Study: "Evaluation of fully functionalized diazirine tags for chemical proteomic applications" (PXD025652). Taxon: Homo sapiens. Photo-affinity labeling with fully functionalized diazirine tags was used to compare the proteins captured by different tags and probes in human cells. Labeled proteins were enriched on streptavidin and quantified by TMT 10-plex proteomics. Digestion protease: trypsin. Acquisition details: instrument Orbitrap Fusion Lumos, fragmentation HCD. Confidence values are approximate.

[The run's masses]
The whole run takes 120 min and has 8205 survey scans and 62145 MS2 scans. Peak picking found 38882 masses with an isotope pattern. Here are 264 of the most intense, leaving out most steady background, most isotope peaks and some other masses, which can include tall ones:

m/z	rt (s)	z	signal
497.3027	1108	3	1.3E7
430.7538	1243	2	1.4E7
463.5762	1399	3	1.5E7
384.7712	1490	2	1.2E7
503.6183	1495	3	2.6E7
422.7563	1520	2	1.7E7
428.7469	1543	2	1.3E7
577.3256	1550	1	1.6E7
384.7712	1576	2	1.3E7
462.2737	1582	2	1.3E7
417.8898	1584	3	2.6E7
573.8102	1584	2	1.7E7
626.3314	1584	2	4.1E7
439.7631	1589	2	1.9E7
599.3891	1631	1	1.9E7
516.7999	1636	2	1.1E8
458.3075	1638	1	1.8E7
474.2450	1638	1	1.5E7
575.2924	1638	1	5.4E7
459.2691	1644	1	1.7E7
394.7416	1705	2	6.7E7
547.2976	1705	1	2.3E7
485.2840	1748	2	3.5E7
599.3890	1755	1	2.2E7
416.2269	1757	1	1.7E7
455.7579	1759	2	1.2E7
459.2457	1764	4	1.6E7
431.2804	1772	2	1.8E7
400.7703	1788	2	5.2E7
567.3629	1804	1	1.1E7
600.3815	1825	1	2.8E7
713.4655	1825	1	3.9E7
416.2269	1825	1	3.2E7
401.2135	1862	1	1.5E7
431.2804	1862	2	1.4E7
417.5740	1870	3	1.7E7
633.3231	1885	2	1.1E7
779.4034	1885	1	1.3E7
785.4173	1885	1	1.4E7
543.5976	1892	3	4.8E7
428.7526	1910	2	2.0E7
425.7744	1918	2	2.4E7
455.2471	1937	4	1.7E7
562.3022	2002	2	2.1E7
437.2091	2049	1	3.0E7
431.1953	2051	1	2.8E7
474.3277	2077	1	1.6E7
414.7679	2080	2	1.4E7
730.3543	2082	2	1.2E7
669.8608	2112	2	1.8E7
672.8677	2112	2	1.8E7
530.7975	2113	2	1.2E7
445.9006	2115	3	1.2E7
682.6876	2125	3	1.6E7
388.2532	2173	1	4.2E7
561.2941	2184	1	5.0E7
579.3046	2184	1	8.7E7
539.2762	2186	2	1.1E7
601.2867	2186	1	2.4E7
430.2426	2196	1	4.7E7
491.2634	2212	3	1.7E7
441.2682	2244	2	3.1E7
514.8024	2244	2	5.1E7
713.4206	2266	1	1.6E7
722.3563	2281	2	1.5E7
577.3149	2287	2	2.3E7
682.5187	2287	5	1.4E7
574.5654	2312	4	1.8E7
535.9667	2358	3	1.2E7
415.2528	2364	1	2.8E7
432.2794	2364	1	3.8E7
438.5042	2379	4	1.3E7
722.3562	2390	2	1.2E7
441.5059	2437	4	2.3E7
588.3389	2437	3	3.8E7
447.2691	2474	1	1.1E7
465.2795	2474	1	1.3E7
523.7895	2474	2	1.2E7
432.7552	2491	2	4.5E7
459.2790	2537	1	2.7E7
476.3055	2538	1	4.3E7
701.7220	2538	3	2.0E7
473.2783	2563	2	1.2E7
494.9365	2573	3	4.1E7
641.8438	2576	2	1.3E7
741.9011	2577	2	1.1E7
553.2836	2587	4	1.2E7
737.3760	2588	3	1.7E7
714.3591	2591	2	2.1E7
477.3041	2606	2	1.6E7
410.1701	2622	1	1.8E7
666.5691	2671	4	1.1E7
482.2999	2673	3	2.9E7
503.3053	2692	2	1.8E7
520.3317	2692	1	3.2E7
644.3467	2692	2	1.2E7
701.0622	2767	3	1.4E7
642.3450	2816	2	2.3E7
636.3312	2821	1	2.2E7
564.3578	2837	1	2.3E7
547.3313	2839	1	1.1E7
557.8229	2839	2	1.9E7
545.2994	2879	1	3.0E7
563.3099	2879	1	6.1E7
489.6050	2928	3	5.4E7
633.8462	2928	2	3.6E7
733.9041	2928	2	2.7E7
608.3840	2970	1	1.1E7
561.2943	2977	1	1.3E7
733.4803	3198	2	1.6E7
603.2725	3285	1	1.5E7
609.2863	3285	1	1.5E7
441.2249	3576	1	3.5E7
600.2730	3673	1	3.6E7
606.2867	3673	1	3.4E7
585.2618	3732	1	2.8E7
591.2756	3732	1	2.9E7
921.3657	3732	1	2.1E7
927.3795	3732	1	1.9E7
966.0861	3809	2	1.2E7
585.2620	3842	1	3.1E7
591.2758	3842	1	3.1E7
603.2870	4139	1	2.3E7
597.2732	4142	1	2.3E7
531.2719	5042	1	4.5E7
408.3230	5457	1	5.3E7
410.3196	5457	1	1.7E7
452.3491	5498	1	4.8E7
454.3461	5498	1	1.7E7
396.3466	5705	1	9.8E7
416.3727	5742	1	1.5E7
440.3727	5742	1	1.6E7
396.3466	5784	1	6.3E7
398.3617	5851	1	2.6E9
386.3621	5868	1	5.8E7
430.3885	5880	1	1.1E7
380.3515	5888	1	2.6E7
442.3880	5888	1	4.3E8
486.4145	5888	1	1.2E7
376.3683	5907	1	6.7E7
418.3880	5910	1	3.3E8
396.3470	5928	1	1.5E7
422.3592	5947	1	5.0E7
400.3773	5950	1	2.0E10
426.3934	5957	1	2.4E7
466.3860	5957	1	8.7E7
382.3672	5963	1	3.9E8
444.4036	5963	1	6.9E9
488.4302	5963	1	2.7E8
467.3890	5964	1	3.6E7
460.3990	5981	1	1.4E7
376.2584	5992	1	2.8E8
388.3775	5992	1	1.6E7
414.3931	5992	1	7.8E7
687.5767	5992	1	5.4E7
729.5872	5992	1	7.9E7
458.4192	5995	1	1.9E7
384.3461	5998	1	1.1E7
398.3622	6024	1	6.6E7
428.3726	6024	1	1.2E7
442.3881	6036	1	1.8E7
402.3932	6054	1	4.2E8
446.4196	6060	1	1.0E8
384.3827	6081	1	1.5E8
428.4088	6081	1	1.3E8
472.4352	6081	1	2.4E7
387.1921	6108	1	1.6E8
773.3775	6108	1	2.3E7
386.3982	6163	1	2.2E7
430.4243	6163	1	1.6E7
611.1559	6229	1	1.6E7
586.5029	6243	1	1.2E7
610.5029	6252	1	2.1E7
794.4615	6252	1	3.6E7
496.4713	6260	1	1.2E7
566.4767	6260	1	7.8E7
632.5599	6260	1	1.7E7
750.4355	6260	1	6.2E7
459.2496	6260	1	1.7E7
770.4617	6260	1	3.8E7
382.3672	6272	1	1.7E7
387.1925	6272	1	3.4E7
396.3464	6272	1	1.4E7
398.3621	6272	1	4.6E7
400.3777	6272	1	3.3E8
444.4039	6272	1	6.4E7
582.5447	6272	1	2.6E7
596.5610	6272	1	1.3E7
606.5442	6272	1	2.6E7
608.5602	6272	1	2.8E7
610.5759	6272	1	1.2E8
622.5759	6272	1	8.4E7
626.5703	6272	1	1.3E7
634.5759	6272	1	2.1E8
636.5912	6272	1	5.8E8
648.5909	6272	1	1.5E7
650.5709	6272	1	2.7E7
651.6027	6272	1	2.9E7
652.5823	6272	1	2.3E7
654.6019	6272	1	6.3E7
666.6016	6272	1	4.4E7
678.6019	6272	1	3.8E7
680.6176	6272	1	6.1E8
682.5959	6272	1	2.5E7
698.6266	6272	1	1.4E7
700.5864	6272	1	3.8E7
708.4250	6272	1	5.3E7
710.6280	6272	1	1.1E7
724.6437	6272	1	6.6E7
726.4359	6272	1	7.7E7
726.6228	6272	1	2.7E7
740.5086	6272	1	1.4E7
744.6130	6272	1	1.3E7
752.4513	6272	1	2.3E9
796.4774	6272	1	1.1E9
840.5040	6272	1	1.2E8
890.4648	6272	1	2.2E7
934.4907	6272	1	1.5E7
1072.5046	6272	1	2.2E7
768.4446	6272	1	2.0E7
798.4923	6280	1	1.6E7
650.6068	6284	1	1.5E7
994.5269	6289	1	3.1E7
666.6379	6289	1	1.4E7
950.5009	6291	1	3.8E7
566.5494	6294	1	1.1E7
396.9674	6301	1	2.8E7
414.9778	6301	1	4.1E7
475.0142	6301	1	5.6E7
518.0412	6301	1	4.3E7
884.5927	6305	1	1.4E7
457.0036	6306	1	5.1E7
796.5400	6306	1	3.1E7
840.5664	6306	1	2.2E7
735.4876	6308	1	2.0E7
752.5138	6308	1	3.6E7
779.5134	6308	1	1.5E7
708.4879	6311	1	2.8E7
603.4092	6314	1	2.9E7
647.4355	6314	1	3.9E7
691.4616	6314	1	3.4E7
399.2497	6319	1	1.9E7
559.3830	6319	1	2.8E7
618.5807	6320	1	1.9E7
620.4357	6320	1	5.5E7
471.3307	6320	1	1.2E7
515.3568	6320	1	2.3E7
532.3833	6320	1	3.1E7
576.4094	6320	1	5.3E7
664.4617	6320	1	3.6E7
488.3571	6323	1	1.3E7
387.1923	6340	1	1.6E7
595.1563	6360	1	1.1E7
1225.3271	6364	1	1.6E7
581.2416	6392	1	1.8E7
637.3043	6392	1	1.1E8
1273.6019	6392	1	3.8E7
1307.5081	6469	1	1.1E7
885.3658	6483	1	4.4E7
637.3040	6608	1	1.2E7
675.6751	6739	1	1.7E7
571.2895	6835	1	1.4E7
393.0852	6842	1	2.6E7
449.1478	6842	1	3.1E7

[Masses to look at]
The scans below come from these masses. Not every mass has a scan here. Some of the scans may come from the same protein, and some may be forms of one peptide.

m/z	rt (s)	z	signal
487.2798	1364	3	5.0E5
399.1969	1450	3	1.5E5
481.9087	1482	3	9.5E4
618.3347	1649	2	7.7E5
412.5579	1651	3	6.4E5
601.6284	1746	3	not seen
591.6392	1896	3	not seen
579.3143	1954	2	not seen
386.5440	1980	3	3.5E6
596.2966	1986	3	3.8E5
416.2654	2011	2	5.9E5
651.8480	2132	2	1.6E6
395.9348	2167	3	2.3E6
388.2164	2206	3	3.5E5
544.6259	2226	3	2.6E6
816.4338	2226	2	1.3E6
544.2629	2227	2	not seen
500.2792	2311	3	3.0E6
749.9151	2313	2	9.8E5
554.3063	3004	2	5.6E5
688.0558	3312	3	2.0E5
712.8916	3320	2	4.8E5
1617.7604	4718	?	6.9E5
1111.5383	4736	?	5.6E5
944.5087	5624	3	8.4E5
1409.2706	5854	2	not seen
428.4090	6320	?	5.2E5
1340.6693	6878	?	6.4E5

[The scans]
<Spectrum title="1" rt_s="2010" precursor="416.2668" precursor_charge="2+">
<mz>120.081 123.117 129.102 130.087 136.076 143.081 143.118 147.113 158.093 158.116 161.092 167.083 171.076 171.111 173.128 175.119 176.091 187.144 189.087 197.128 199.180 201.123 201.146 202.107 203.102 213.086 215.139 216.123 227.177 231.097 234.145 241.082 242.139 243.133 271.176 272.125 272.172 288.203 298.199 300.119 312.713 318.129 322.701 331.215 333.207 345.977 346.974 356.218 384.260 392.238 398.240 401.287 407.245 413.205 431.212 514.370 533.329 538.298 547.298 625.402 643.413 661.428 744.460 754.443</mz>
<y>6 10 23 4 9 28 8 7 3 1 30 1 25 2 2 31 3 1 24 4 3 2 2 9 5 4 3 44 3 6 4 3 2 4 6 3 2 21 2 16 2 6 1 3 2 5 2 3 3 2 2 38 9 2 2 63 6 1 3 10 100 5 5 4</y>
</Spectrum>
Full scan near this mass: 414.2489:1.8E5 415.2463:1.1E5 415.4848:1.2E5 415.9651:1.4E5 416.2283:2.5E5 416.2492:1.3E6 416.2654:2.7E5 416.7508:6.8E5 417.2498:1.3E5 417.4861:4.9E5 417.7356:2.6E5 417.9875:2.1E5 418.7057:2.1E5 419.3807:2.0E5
Likeliest peptide: GLKSLVSK - uncertain, 50%; else GIKSLVSK - uncertain, 50%
I/L variants: identical fragment masses.
Identified fragments for the leading candidate:
mz,ion
129.10,y(1)-H2O
130.09,y(1)-NH3
143.12,a(2)
147.11,y(1)
171.11,b(2)
215.14,y(4)-NH3^2
234.15,y(2)
322.70,y(6)-NH3^2
331.22,y(6)^2
533.33,y(5)
643.41,y(6)-H2O
661.43,y(6)

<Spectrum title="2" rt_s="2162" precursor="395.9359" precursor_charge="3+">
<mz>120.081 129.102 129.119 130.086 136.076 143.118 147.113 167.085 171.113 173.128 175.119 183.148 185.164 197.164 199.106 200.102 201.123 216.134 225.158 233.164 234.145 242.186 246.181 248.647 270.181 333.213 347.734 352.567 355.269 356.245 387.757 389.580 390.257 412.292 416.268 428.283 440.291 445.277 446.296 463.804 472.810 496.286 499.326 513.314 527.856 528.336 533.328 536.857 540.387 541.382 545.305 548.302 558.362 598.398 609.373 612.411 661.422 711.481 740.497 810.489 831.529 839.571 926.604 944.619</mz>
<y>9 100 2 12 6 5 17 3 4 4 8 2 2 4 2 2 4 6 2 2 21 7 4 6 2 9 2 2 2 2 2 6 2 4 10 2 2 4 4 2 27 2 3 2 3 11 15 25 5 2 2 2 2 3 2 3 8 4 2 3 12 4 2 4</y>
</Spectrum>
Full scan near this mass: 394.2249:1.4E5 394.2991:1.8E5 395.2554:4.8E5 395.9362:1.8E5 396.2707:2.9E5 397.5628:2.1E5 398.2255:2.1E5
Likeliest peptide: IKLGLKSLVSK - favoured, 75%; else IKLGIKSLVSK - outside chance, 25%
I/L variants: identical fragment masses.
Identified fragments for the leading candidate:
mz,ion
129.10,y(1)-H2O
130.09,y(1)-NH3
143.12,int(LG-CO)
147.11,y(1)
171.11,int(LG)
173.13,int(SL-CO)
201.12,int(SL)
216.13,y(2)-H2O
225.16,b(2)-NH3
234.15,y(2)
242.19,b(2)
333.21,y(3)
355.27,b(3)
387.76,y(7)^2
390.26,precursor-NH3^3
412.29,b(4)
416.27,y(8)^2
428.28,y(4)-H2O
446.30,y(4)
463.80,y(9)-H2O^2
472.81,y(9)^2
527.86,y(10)-H2O^2
533.33,y(5)
536.86,y(10)^2
661.42,y(6)
740.50,b(7)
831.53,y(8)
926.60,y(9)-H2O
944.62,y(9)

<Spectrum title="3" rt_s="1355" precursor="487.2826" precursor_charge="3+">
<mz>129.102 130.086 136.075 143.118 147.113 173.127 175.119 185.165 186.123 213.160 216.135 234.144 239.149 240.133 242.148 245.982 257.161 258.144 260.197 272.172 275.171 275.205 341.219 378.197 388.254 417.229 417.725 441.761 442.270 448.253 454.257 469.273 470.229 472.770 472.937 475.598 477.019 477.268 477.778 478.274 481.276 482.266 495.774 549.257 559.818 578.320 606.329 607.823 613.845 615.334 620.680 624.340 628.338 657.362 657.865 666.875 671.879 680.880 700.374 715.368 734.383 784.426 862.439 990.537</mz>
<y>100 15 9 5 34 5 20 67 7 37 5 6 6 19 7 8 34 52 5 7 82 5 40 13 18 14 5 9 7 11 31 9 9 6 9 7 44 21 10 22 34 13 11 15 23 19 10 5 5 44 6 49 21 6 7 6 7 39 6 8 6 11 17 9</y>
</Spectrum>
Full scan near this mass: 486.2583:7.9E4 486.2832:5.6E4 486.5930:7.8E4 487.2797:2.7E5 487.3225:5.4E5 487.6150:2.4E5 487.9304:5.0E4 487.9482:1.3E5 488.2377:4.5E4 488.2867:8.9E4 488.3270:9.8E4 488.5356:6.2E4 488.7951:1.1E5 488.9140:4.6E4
Likeliest peptide: VLEKKFHTVSGSK - probable, 90%
Identified fragments:
mz,ion
129.10,y(1)-H2O
130.09,y(1)-NH3
147.11,y(1)
185.17,a(2)
213.16,b(2)
216.14,y(2)-H2O
234.14,y(2)
378.20,y(4)
441.76,b(7)^2
454.26,y(12)^3
477.27,y(5)
481.28,precursor-H2O^3
495.77,y(9)^2
559.82,y(10)^2
578.32,y(6)
613.85,b(11)^2
615.33,y(11)-H2O^2
624.34,y(11)^2
657.36,b(12)^2
657.87,b(12)^2 M+1
671.88,y(12)-H2O^2
680.88,y(12)^2
715.37,y(7)
862.44,y(8)
990.54,y(9)

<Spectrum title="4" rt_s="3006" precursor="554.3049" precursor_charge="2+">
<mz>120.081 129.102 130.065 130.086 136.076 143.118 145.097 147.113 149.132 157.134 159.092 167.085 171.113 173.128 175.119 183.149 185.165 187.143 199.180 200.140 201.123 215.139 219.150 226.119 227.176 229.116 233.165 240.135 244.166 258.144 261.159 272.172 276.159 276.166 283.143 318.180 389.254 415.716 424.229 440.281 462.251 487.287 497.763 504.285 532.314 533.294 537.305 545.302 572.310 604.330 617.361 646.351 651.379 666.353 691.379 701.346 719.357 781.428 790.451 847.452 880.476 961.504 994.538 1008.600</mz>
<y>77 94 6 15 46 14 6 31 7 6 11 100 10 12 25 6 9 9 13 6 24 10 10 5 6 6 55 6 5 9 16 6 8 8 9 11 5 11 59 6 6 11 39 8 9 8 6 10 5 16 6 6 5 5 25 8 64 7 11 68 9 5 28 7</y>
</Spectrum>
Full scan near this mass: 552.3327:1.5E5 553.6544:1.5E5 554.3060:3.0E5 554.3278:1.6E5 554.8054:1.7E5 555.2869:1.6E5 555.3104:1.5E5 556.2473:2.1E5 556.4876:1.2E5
Likeliest peptide: LFKDAASVEK - secure, 99%
Identified fragments:
mz,ion
120.08,immonium F
129.10,y(1)-H2O
130.09,y(1)-NH3
147.11,y(1)
201.12,int(VE-CO)
229.12,int(VE)
233.17,a(2)
258.14,y(2)-H2O
261.16,b(2)
276.16,y(2)
389.25,b(3)
415.72,y(8)-NH3^2
424.23,y(8)^2
462.25,y(4)
497.76,y(9)^2
504.29,b(4)
533.29,y(5)
545.30,precursor-H2O^2
604.33,y(6)
646.35,b(6)
701.35,y(7)-H2O
719.36,y(7)
847.45,y(8)
961.50,b(9)

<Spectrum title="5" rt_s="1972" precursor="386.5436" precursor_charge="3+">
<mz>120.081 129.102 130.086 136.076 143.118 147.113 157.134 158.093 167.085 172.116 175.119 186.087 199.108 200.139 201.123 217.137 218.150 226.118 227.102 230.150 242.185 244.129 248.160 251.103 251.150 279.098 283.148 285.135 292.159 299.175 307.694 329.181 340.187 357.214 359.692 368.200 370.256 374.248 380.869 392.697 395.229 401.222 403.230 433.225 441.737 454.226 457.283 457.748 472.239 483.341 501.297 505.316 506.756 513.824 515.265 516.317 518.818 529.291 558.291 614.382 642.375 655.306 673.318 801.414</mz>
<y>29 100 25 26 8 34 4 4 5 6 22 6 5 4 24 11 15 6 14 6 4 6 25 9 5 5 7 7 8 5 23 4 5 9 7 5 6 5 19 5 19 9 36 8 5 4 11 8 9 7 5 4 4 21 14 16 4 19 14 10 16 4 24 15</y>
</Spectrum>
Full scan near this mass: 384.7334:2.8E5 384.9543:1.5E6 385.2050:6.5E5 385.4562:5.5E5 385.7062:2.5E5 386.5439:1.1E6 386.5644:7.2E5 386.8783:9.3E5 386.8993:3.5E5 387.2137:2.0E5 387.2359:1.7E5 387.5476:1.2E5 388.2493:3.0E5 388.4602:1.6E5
Likeliest peptide: KDLKDYFTK - secure, 99%
Identified fragments:
mz,ion
120.08,immonium F
129.10,y(1)-H2O
130.09,y(1)-NH3
136.08,immonium Y
147.11,y(1)
226.12,b(2)-H2O
227.10,b(2)-NH3
230.15,y(2)-H2O
244.13,b(2)
248.16,y(2)
292.16,b(5)-NH3^2
340.19,b(3)-NH3
357.21,b(3)
380.87,precursor-NH3^3
392.70,y(6)-NH3^2
395.23,y(3)
457.75,y(7)^2
472.24,int(DLKD)
506.76,y(8)-NH3^2
515.27,y(8)^2
558.29,y(4)
655.31,y(5)-H2O
673.32,y(5)
801.41,y(6)
Likely also present: MLRQIIGQAK, 3+, precursor 386.56. Ions: y(2) 218.15, y(4) 403.23, y(5) 516.32, b(4) 529.29, b(5) 642.38

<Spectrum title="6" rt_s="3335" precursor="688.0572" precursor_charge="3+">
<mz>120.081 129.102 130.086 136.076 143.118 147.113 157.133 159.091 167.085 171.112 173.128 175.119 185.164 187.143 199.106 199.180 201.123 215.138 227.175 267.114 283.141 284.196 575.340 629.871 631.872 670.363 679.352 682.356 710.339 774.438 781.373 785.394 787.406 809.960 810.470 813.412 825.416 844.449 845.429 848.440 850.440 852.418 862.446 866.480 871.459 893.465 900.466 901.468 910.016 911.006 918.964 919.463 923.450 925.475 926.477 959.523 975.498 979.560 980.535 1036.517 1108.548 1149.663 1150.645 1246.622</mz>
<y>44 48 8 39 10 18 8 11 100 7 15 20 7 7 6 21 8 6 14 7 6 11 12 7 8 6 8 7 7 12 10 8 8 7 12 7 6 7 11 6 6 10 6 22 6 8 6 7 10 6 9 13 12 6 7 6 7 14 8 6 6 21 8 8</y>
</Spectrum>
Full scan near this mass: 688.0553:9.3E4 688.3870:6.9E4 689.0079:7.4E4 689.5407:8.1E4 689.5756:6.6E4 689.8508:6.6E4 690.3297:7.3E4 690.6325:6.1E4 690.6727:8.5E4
Likeliest peptide: SGVSLAALKKALAAAGYDVEK - probable, 90%
Identified fragments:
mz,ion
129.10,y(1)-H2O
130.09,y(1)-NH3
136.08,immonium Y
147.11,y(1)
710.34,y(6)
774.44,y(15)^2
781.37,y(7)
809.96,y(16)^2
810.47,b(9)-NH3
852.42,y(8)
910.02,y(18)^2
923.45,y(9)
979.56,y(20)-NH3^2
1036.52,y(10)

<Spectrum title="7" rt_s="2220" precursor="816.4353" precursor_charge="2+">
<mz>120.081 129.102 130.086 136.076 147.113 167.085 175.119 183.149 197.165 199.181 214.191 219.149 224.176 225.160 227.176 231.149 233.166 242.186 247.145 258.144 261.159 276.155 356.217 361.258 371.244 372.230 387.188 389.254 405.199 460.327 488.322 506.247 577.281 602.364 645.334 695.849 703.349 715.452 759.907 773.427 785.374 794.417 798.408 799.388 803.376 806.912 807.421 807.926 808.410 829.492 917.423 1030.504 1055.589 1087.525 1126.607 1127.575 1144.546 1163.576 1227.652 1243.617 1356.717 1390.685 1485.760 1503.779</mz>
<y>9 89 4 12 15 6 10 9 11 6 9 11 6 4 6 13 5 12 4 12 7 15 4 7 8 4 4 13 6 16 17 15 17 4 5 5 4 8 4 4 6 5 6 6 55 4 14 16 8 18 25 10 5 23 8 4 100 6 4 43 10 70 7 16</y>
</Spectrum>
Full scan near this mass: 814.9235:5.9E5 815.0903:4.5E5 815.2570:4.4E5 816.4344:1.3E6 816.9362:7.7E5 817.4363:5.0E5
Likeliest peptide: KIFVGGLNPEATEEK - secure, 99%
Identified fragments:
mz,ion
120.08,immonium F
129.10,y(1)-H2O
130.09,y(1)-NH3
147.11,y(1)
214.19,a(2)
219.15,int(FV-CO)
224.18,b(2)-H2O
225.16,b(2)-NH3
233.17,int(IF-CO)
242.19,b(2)
247.15,int(FV)
258.14,y(2)-H2O
261.16,int(IF)
276.16,y(2)
361.26,a(3)
371.24,b(3)-H2O
372.23,b(3)-NH3
387.19,y(3)-H2O
389.25,b(3)
405.20,y(3)
460.33,a(4)
488.32,b(4)
506.25,y(4)
577.28,y(5)
602.36,b(6)
695.85,y(13)^2
715.45,b(7)
785.37,y(7)-H2O
803.38,y(7)
807.93,precursor-NH3^2
829.49,b(8)
917.42,y(8)
1030.50,y(9)
1055.59,b(10)
1087.53,y(10)
1144.55,y(11)
1243.62,y(12)
1356.72,b(13)
1390.69,y(13)
1485.76,b(14)
1503.78,y(14)

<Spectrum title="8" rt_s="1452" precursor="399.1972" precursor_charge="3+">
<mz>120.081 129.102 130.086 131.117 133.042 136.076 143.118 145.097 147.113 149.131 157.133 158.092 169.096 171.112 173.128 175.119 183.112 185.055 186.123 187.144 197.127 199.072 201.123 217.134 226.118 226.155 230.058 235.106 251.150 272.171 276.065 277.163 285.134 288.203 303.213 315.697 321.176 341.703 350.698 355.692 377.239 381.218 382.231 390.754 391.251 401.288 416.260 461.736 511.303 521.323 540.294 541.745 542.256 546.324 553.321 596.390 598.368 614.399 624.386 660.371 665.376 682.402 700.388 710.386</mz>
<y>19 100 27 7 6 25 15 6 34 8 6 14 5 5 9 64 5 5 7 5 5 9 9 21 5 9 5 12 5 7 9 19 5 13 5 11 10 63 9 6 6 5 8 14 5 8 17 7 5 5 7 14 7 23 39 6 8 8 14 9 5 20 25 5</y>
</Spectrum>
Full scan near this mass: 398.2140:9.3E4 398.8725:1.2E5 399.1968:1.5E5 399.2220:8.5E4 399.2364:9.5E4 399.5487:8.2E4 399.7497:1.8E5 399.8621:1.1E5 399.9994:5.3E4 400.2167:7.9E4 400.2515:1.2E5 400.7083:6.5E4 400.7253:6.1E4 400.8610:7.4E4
Likeliest peptide: LC(cam)DFNPKSSK - secure, 99%
Identified fragments:
mz,ion
120.08,immonium F
129.10,y(1)-H2O
130.09,y(1)-NH3
133.04,immonium C(cam)
147.11,y(1)
321.18,y(3)
461.74,y(8)^2
541.75,y(9)^2
546.32,y(5)
660.37,y(6)

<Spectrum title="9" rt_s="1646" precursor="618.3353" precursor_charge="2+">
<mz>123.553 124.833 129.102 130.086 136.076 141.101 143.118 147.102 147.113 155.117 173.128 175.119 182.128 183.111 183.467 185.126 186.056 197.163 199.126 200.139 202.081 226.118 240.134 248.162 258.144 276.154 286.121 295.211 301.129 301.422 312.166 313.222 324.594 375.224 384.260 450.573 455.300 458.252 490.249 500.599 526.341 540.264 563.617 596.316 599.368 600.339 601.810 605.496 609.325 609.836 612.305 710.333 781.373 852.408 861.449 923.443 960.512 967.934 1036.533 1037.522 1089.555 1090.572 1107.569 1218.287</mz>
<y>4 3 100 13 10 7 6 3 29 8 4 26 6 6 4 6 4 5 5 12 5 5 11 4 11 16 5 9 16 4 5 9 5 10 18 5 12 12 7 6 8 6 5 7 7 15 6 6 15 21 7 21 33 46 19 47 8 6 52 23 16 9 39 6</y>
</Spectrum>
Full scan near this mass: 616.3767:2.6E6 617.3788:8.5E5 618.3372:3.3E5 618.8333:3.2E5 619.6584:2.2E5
Against scan 6, the neutral mass is about 826.49 Da lighter. The peaks in common include that scan's y(1), y(6), y(7), y(8), y(9) and y(10).
Likeliest peptide: KALAAAGYDVEK - secure, 99%
Identified fragments:
mz,ion
129.10,y(1)-H2O
130.09,y(1)-NH3
136.08,immonium Y
147.11,y(1)
182.13,b(2)-H2O
183.11,b(2)-NH3
185.13,int(AL)
200.14,b(2)
258.14,y(2)-H2O
276.15,y(2)
295.21,b(3)-H2O
313.22,b(3)
375.22,y(3)
384.26,b(4)
455.30,b(5)
490.25,y(4)
609.33,precursor-H2O^2
710.33,y(6)
781.37,y(7)
852.41,y(8)
861.45,b(9)
923.44,y(9)
960.51,b(10)
1036.53,y(10)
1089.56,b(11)
1107.57,y(11)

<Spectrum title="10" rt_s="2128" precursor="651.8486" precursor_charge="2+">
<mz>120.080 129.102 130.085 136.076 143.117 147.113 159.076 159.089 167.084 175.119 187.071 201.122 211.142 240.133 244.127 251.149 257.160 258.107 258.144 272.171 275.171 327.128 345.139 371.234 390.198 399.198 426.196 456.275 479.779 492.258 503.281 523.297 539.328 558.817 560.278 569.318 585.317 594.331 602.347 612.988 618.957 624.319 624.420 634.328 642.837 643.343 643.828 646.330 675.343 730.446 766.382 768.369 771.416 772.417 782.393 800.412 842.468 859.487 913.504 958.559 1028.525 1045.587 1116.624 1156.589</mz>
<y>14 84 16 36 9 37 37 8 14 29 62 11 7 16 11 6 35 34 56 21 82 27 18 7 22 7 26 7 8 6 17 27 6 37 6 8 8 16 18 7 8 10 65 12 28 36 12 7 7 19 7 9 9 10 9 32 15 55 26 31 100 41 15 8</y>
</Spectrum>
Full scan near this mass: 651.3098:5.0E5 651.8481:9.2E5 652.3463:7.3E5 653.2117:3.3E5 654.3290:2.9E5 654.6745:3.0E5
Likeliest peptide: DAASVEKVLDQK - secure, 99%
Identified fragments:
mz,ion
129.10,y(1)-H2O
130.09,y(1)-NH3
147.11,y(1)
159.08,a(2)
187.07,b(2)
257.16,y(2)-H2O
258.11,b(3)
258.14,y(2)-NH3
275.17,y(2)
327.13,b(4)-H2O
345.14,b(4)
390.20,y(3)
426.20,b(5)-H2O
479.78,y(8)^2
503.28,y(4)
523.30,y(9)^2
558.82,y(10)^2
585.32,y(5)-NH3
594.33,y(11)^2
602.35,y(5)
642.84,precursor-H2O^2
643.34,precursor-NH3^2
730.45,y(6)
772.42,a(8)
782.39,b(8)-H2O
800.41,b(8)
842.47,y(7)-NH3
859.49,y(7)
913.50,b(9)
958.56,y(8)
1028.53,b(10)
1045.59,y(9)
1116.62,y(10)
1156.59,b(11)

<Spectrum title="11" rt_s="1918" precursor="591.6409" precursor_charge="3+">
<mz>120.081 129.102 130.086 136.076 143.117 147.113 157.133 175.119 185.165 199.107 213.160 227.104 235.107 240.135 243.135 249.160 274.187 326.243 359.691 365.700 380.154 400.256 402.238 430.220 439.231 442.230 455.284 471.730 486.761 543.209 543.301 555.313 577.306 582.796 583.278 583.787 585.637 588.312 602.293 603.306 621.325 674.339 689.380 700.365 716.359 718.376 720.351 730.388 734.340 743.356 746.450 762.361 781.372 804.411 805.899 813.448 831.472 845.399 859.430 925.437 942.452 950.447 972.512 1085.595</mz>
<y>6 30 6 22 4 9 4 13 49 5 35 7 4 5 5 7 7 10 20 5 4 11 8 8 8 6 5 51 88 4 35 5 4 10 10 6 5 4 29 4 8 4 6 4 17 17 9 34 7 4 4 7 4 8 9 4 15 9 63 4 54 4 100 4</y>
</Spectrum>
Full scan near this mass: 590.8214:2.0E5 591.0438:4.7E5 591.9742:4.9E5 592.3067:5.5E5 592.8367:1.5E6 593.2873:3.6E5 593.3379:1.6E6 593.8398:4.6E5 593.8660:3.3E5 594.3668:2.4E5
Likeliest peptide: YLKSEPIPESNDGPVK - probable, 90%
Identified fragments:
mz,ion
129.10,y(1)-H2O
130.09,y(1)-NH3
136.08,immonium Y
147.11,y(1)
249.16,a(2)
359.69,b(6)^2
400.26,y(4)
442.23,int(KSEP)
471.73,y(9)^2
543.21,int(PESND)
585.64,precursor-H2O^3
621.33,b(5)
700.37,b(6)-H2O
716.36,y(7)
718.38,b(6)
813.45,b(7)-H2O
845.40,y(8)
942.45,y(9)

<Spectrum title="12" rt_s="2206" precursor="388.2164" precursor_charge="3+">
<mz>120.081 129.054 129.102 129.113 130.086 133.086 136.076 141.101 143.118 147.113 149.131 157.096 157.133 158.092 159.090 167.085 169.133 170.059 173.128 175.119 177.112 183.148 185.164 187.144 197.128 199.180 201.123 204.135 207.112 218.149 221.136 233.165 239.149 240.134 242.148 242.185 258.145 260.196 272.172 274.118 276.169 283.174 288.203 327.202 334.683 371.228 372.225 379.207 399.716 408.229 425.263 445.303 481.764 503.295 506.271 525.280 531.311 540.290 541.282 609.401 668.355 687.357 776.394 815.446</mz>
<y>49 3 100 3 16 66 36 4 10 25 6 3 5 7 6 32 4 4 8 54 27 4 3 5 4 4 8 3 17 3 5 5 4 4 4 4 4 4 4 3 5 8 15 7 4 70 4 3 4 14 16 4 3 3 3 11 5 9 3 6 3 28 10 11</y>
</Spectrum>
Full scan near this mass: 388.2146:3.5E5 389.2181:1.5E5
Likeliest peptide: ISFKFDHLR - secure, 99%
Identified fragments:
mz,ion
120.08,immonium F
129.11,immonium R
158.09,y(1)-NH3
173.13,a(2)
175.12,y(1)
201.12,b(2)
288.20,y(2)
399.72,y(6)-NH3^2
408.23,y(6)^2
425.26,y(3)
481.76,y(7)^2
525.28,y(8)^2
540.29,y(4)
687.36,y(5)
815.45,y(6)

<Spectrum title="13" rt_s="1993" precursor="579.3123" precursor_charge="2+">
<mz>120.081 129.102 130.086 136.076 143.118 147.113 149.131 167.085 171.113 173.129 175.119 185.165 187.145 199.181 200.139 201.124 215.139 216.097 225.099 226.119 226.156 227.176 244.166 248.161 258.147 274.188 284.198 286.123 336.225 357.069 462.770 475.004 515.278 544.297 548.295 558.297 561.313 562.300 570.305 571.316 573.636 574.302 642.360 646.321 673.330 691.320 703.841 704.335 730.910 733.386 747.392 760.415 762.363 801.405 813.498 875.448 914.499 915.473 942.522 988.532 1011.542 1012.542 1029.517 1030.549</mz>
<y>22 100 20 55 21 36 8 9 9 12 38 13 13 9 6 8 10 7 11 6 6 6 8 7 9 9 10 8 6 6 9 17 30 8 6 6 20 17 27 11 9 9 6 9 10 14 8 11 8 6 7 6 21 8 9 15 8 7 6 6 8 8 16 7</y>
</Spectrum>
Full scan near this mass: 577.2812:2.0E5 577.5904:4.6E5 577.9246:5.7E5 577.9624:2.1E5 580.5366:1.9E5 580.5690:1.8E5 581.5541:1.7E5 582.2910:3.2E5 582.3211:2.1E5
The same neutral mass as scan 5, in a different charge state and at about the same time. The peaks in common include scan 5's y(1), y(2), y(4), y(5) and y(6).
Likeliest peptide: KDLKDYFTK - secure, 99%
Identified fragments:
mz,ion
120.08,immonium F
129.10,y(1)-H2O
130.09,y(1)-NH3
136.08,immonium Y
147.11,y(1)
226.12,b(2)-H2O
248.16,y(2)
558.30,y(4)
570.31,precursor-H2O^2
673.33,y(5)
801.41,y(6)
914.50,y(7)
1029.52,y(8)

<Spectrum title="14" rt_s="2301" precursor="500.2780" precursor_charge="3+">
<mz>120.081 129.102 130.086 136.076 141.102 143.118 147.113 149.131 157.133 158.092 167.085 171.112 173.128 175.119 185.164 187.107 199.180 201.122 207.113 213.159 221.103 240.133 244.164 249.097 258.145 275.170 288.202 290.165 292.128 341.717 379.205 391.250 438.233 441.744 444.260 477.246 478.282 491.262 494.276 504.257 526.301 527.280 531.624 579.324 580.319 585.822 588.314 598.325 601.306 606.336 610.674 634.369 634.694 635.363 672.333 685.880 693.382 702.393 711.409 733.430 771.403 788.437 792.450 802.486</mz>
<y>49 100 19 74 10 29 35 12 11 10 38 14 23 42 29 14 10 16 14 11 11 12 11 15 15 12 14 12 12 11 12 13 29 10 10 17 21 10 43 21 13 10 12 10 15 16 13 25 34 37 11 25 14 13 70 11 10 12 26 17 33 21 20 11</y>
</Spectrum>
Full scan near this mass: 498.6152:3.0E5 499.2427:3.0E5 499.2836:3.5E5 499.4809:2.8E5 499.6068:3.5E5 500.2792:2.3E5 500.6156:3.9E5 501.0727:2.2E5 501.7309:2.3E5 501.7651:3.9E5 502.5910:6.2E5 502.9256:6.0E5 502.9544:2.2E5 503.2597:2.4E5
Likeliest peptide: QSISKALVAYYQK - secure, 99%
Identified fragments:
mz,ion
129.10,y(1)-H2O
130.09,y(1)-NH3
136.08,immonium Y
147.11,y(1)
258.15,y(2)-NH3
275.17,y(2)
438.23,y(3)
494.28,precursor-H2O^3
526.30,b(5)-H2O
527.28,b(5)-NH3
585.82,y(10)^2
598.33,b(6)-NH3
672.33,y(5)
685.88,y(12)^2
711.41,b(7)-NH3
771.40,y(6)

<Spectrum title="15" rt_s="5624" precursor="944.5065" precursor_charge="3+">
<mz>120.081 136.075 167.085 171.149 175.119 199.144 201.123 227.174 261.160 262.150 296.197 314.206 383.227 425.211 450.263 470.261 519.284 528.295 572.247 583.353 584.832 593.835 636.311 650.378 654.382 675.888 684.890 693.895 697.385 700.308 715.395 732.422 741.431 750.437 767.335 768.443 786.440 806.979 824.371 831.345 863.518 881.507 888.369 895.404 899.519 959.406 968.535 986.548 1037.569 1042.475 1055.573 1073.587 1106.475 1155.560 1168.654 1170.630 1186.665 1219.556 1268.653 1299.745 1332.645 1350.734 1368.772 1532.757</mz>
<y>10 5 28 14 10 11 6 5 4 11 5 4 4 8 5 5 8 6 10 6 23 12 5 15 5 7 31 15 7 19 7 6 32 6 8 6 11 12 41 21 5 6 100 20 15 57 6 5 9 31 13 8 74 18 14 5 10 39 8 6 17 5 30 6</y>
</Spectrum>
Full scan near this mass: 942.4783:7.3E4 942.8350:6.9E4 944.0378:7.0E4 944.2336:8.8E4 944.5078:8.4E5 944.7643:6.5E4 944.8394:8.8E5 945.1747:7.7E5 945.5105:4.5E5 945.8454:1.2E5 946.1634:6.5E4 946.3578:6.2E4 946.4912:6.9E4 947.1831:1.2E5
Likeliest peptide: VVGTGTSLALSSLLSLLLFAGMQM(ox)YSR - secure, 99%
Identified fragments:
mz,ion
120.08,immonium F
136.08,immonium Y
171.15,a(2)
175.12,y(1)
199.14,b(2)
201.12,int(SL)
227.17,int(LL)
261.16,int(LF)
262.15,y(2)
296.20,int(SLL-H2O)
314.21,int(SLL)
425.21,y(3)
572.25,y(4)
636.31,y(5)-CH4SO
697.39,b(8)-H2O
700.31,y(5)
715.40,b(8)
786.44,b(9)
824.37,y(7)-CH4SO
831.35,y(6)
881.51,b(10)-H2O
888.37,y(7)
895.40,y(8)-CH4SO
899.52,b(10)
959.41,y(8)
968.54,b(11)-H2O
986.55,b(11)
1042.48,y(9)-CH4SO
1055.57,b(12)-H2O
1073.59,b(12)
1106.48,y(9)
1155.56,y(10)-CH4SO
1168.65,b(13)-H2O
1186.67,b(13)
1219.56,y(10)
1299.75,b(14)
1332.65,y(11)
1368.77,b(15)-H2O
1532.76,y(13)

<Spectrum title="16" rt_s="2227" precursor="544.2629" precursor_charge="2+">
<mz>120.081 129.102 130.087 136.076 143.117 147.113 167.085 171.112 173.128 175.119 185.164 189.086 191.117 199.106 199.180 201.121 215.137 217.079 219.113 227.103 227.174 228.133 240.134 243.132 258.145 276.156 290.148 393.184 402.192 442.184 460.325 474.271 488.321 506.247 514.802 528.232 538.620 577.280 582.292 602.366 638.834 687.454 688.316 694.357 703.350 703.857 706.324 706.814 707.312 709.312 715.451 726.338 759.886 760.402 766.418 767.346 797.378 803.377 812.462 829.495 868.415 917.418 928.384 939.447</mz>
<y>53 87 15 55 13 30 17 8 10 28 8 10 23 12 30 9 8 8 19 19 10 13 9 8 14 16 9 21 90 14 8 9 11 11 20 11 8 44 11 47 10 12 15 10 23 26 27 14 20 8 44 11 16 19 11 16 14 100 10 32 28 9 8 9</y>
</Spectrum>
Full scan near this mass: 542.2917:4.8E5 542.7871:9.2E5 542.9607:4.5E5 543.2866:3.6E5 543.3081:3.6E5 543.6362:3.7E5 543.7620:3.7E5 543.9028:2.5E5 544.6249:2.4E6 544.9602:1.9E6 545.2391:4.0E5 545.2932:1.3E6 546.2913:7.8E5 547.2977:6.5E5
Relative to scan 7, the neutral mass is about 544.34 Da lighter. The peaks in common include scan 7's y(1), y(2), y(4), y(5), y(7) and y(8). Moved by the same mass: scan 7's b(7) to 171.11 (b(2) here).
Likeliest peptide: GLNPEATEEK - secure, 99%
Identified fragments:
mz,ion
129.10,y(1)-H2O
130.09,y(1)-NH3
143.12,a(2)
147.11,y(1)
171.11,b(2)
258.15,y(2)-H2O
276.16,y(2)
393.18,y(7)-H2O^2
402.19,y(7)^2
506.25,y(4)
528.23,int(PEATE)
577.28,y(5)
582.29,b(6)
688.32,y(6)-H2O
706.32,y(6)
803.38,y(7)
917.42,y(8)

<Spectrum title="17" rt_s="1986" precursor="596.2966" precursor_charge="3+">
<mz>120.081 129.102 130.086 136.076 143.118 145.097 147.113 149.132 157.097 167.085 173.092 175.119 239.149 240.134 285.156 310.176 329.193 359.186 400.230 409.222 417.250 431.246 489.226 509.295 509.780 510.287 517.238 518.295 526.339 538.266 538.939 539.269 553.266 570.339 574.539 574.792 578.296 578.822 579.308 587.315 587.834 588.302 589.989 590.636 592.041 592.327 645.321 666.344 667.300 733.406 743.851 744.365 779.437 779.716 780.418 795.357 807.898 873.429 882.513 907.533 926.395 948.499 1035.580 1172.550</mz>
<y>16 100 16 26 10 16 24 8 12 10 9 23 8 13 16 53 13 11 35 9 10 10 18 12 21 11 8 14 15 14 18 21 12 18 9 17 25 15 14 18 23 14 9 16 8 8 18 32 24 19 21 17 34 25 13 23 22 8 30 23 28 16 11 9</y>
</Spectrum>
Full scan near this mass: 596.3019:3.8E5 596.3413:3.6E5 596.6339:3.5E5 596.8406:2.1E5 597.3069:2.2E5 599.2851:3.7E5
Likeliest peptide: TAKGEKFVMQEEFSR - secure, 99%
Identified fragments:
mz,ion
120.08,immonium F
145.10,a(2)
173.09,b(2)
175.12,y(1)
409.22,y(3)
431.25,b(8)^2
538.27,y(4)
538.94,y(13)^3
539.27,y(13)^3 M+1
667.30,y(5)
743.85,y(12)^2
795.36,y(6)
807.90,y(13)^2
926.40,y(7)
1172.55,y(9)

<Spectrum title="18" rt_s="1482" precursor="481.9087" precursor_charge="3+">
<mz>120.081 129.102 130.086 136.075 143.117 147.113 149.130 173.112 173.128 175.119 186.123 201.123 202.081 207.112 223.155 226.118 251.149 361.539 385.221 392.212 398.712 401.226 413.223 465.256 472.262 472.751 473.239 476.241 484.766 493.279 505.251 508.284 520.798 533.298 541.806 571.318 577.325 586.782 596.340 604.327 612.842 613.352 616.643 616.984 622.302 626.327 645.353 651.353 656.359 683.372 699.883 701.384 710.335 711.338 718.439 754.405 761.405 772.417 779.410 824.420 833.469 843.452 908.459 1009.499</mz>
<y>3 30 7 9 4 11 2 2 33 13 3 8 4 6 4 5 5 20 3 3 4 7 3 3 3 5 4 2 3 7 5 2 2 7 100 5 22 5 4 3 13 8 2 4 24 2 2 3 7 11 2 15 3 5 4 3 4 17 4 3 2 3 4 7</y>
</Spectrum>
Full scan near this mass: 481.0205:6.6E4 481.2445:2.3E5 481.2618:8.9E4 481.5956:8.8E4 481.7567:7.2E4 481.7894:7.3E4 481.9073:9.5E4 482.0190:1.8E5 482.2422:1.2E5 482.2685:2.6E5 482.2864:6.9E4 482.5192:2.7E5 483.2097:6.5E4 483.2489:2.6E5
Likeliest peptide: TVAYTEQKMTSGK - secure, 99%
Identified fragments:
mz,ion
129.10,y(1)-H2O
130.09,y(1)-NH3
136.08,immonium Y
147.11,y(1)
173.13,a(2)
186.12,y(2)-H2O
201.12,b(2)
392.21,y(4)
476.24,precursor-NH3^3
505.25,y(9)^2
586.78,y(10)^2
622.30,y(11)^2
651.35,y(6)
761.41,y(7)-H2O
779.41,y(7)
908.46,y(8)
1009.50,y(9)

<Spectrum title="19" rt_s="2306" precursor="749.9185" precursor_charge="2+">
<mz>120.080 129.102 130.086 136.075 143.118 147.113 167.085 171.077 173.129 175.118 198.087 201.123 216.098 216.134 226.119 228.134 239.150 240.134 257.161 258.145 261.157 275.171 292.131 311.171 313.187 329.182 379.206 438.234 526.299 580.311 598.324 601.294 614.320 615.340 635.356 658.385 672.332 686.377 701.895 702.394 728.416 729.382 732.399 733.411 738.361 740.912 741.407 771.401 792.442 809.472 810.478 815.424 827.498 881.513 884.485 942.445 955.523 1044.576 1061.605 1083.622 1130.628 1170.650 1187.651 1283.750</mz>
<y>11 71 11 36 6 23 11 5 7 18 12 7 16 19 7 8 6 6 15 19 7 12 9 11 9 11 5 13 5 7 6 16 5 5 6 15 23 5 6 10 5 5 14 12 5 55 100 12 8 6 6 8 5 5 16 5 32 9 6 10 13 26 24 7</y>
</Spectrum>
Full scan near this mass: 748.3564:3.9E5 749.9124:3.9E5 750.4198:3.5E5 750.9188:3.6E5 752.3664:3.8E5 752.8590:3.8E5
Same neutral mass as scan 14, in a different charge state and at about the same time. The peaks in common include that scan's y(1), y(2), y(3), y(5) and y(6).
Likeliest peptide: QSISKALVAYYQK - secure, 99%
Identified fragments:
mz,ion
129.10,y(1)-H2O
130.09,y(1)-NH3
136.08,immonium Y
147.11,y(1)
173.13,int(SI-CO)
198.09,b(2)-H2O
201.12,int(SI)
216.10,b(2)
216.13,int(SK)
257.16,y(2)-H2O
258.15,y(2)-NH3
275.17,y(2)
292.13,int(YQ)
311.17,b(3)-H2O
329.18,b(3)
438.23,y(3)
526.30,b(5)-H2O
598.32,b(6)-NH3
601.29,y(4)
615.34,b(6)
672.33,y(5)
740.91,precursor-H2O^2
741.41,precursor-NH3^2
771.40,y(6)
810.48,b(8)-NH3
827.50,b(8)
881.51,b(9)-NH3
884.49,y(7)
955.52,y(8)
1044.58,b(10)-NH3
1061.61,b(10)
1083.62,y(9)
1170.65,y(10)
1283.75,y(11)
Likely also present: PSKGPLQSVQVFGR, 2+, precursor 750.42. Ions: y(1) 175.12, b(3) 313.19, y(3) 379.21, y(10) 1130.63, y(11) 1187.65

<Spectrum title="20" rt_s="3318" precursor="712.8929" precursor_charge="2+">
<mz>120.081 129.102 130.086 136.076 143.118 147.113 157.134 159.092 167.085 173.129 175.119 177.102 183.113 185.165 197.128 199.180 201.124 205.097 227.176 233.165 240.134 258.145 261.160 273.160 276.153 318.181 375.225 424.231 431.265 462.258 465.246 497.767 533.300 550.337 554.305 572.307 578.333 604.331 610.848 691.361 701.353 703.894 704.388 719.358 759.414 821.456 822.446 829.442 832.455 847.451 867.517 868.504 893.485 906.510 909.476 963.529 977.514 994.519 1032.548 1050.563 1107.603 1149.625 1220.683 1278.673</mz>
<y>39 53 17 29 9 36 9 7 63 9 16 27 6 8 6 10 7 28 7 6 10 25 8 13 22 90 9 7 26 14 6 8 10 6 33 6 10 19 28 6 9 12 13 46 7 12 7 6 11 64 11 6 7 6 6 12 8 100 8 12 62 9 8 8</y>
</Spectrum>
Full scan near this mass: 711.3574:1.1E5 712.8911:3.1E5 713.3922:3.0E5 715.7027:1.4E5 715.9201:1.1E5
Relative to scan 4, this peptide measures about 317.18 Da heavier. Recurring here: that scan's y(1), y(2), y(4), y(6), y(7), y(8), y(8)^2 and y(9)^2. Moved by the same mass: that scan's b(2) to 578.33 (b(5) here), b(4) to 821.46 (b(7) here), b(6) to 963.53 (b(9) here), b(9) to 1278.67 (b(12) here).
Likeliest peptide: GFILFKDAASVEK - secure, 99%
Identified fragments:
mz,ion
120.08,immonium F
129.10,y(1)-H2O
130.09,y(1)-NH3
147.11,y(1)
177.10,a(2)
199.18,int(IL-CO)
205.10,b(2)
227.18,int(IL)
233.17,int(FI-CO)
258.15,y(2)-H2O
261.16,int(FI)
276.15,y(2)
318.18,b(3)
375.23,y(3)
424.23,y(8)^2
431.27,b(4)
462.26,y(4)
497.77,y(9)^2
550.34,a(5)
554.31,y(10)^2
578.33,b(5)
604.33,y(6)
610.85,y(11)^2
701.35,y(7)-H2O
703.89,precursor-H2O^2
719.36,y(7)
821.46,b(7)
829.44,y(8)-H2O
847.45,y(8)
963.53,b(9)
994.52,y(9)
1032.55,b(10)-H2O
1050.56,b(10)
1107.60,y(10)
1149.63,b(11)
1220.68,y(11)
1278.67,b(12)

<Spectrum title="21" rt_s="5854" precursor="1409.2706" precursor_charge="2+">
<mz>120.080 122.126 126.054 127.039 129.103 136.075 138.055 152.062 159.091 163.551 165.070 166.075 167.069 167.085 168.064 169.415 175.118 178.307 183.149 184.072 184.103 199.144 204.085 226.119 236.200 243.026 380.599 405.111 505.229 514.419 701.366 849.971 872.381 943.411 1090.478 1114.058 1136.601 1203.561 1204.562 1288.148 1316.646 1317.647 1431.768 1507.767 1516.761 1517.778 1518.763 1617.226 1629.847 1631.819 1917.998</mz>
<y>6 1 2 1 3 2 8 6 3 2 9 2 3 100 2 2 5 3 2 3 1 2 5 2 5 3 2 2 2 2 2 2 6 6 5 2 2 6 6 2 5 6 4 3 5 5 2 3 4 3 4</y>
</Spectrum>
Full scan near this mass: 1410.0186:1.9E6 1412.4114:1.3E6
Likeliest peptide: VVGTGTSLALSSLLSLLLFAGMQMYSR via the M+2 peak - probable, 90%
Identified fragments:
mz,ion
120.08,immonium F
136.08,immonium Y
175.12,y(1)
199.14,b(2)
872.38,y(7)
943.41,y(8)
1090.48,y(9)
1203.56,y(10)
1204.56,y(10) M+1
1316.65,y(11)
1317.65,y(11) M+1
1516.76,y(13)
1629.85,y(14)

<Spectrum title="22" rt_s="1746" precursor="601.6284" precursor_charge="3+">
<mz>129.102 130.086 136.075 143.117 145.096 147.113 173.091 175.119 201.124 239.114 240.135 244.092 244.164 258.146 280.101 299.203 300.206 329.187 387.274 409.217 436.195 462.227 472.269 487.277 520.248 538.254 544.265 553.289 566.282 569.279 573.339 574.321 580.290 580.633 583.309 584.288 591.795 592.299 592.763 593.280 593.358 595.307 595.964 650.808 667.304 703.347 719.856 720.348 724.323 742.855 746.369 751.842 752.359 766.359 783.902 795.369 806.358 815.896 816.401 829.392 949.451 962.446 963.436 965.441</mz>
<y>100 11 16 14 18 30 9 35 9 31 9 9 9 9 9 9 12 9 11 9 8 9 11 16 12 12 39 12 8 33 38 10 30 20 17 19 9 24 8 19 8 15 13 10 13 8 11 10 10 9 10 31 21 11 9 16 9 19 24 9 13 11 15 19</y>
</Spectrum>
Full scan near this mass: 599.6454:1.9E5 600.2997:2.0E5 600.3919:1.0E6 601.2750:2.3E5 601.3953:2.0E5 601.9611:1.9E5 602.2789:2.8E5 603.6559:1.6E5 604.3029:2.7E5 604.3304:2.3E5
Relative to scan 17, this peptide measures about 16.00 Da heavier. The peaks in common include that scan's b(2), y(1), y(3), y(4), y(5) and y(6). Moved by the same mass, divided by the ion's charge: scan 17's y(12)^2 to 751.84, y(13)^2 to 815.90, y(13)^3 to 544.27.
Likeliest peptide: TAKGEKFVM(ox)QEEFSR - secure, 99%
Identified fragments:
mz,ion
145.10,a(2)
173.09,b(2)
175.12,y(1)
409.22,y(3)
520.25,y(4)-H2O
538.25,y(4)
544.27,y(13)^3
667.30,y(5)
742.86,y(12)-H2O^2
751.84,y(12)^2
783.90,y(13)-CH4SO^2
795.37,y(6)
806.36,b(14)-NH3^2
815.90,y(13)^2
816.40,y(13)^2 M+1

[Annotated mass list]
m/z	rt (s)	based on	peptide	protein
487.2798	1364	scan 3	VLEKKFHTVSGSK	HNRNPAB
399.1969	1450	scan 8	LC(cam)DFNPKSSK	CLTA (or a close relative)
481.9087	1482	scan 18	TVAYTEQKMTSGK	PDIA3
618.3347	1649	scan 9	KALAAAGYDVEK	H1-4 (or a close relative)
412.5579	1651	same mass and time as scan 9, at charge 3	KALAAAGYDVEK	H1-4 (or a close relative)
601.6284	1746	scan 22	TAKGEKFVM(ox)QEEFSR	PDIA3
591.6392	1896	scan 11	YLKSEPIPESNDGPVK	PDIA3
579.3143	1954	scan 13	KDLKDYFTK	HNRNPAB
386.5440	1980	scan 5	KDLKDYFTK	HNRNPAB
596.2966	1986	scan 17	TAKGEKFVMQEEFSR	PDIA3
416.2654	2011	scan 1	GLKSLVSK (I or L uncertain)	H1-4 (or a close relative)
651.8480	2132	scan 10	DAASVEKVLDQK	HNRNPAB
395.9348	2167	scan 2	IKLGLKSLVSK (I or L uncertain)	H1-4 (or a close relative)
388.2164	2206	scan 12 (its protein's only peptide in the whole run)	ISFKFDHLR	CAPZA1 (rests on one peptide)
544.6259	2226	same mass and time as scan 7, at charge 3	KIFVGGLNPEATEEK	a variant or close relative of HNRNPAB
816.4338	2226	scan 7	KIFVGGLNPEATEEK	a variant or close relative of HNRNPAB
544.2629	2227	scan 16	GLNPEATEEK	a variant or close relative of HNRNPAB
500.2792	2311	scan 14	QSISKALVAYYQK	RPS16
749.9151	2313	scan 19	QSISKALVAYYQK	RPS16
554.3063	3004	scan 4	LFKDAASVEK	HNRNPAB
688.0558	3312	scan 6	SGVSLAALKKALAAAGYDVEK	H1-4 (or a close relative)
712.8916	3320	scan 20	GFILFKDAASVEK	HNRNPAB
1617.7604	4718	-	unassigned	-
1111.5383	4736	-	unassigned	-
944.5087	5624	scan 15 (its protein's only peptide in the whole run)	VVGTGTSLALSSLLSLLLFAGMQM(ox)YSR	KRTCAP2 (rests on one peptide)
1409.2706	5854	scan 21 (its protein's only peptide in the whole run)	VVGTGTSLALSSLLSLLLFAGMQMYSR via the M+2 peak	KRTCAP2 (rests on one peptide)
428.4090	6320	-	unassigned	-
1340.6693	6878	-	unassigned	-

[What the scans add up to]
- Scans 1, 2, 6 and 9: 4 peptides of Histone H1.4 (H1-4, P10412). These scans cover residues 55-75 and 80-90 of its 219 residues. Each could also come from a close relative.
- Scans 3, 4, 5, 7, 10, 13, 16 and 20: 7 peptides of Heterogeneous nuclear ribonucleoprotein A/B (HNRNPAB, Q99729) or of its close relatives.
- Scans 11, 17, 18 and 22: 3 peptides of Protein disulfide-isomerase A3 (PDIA3, P30101). These scans cover residues 219-231, 330-344 and 364-379 of its 505 residues.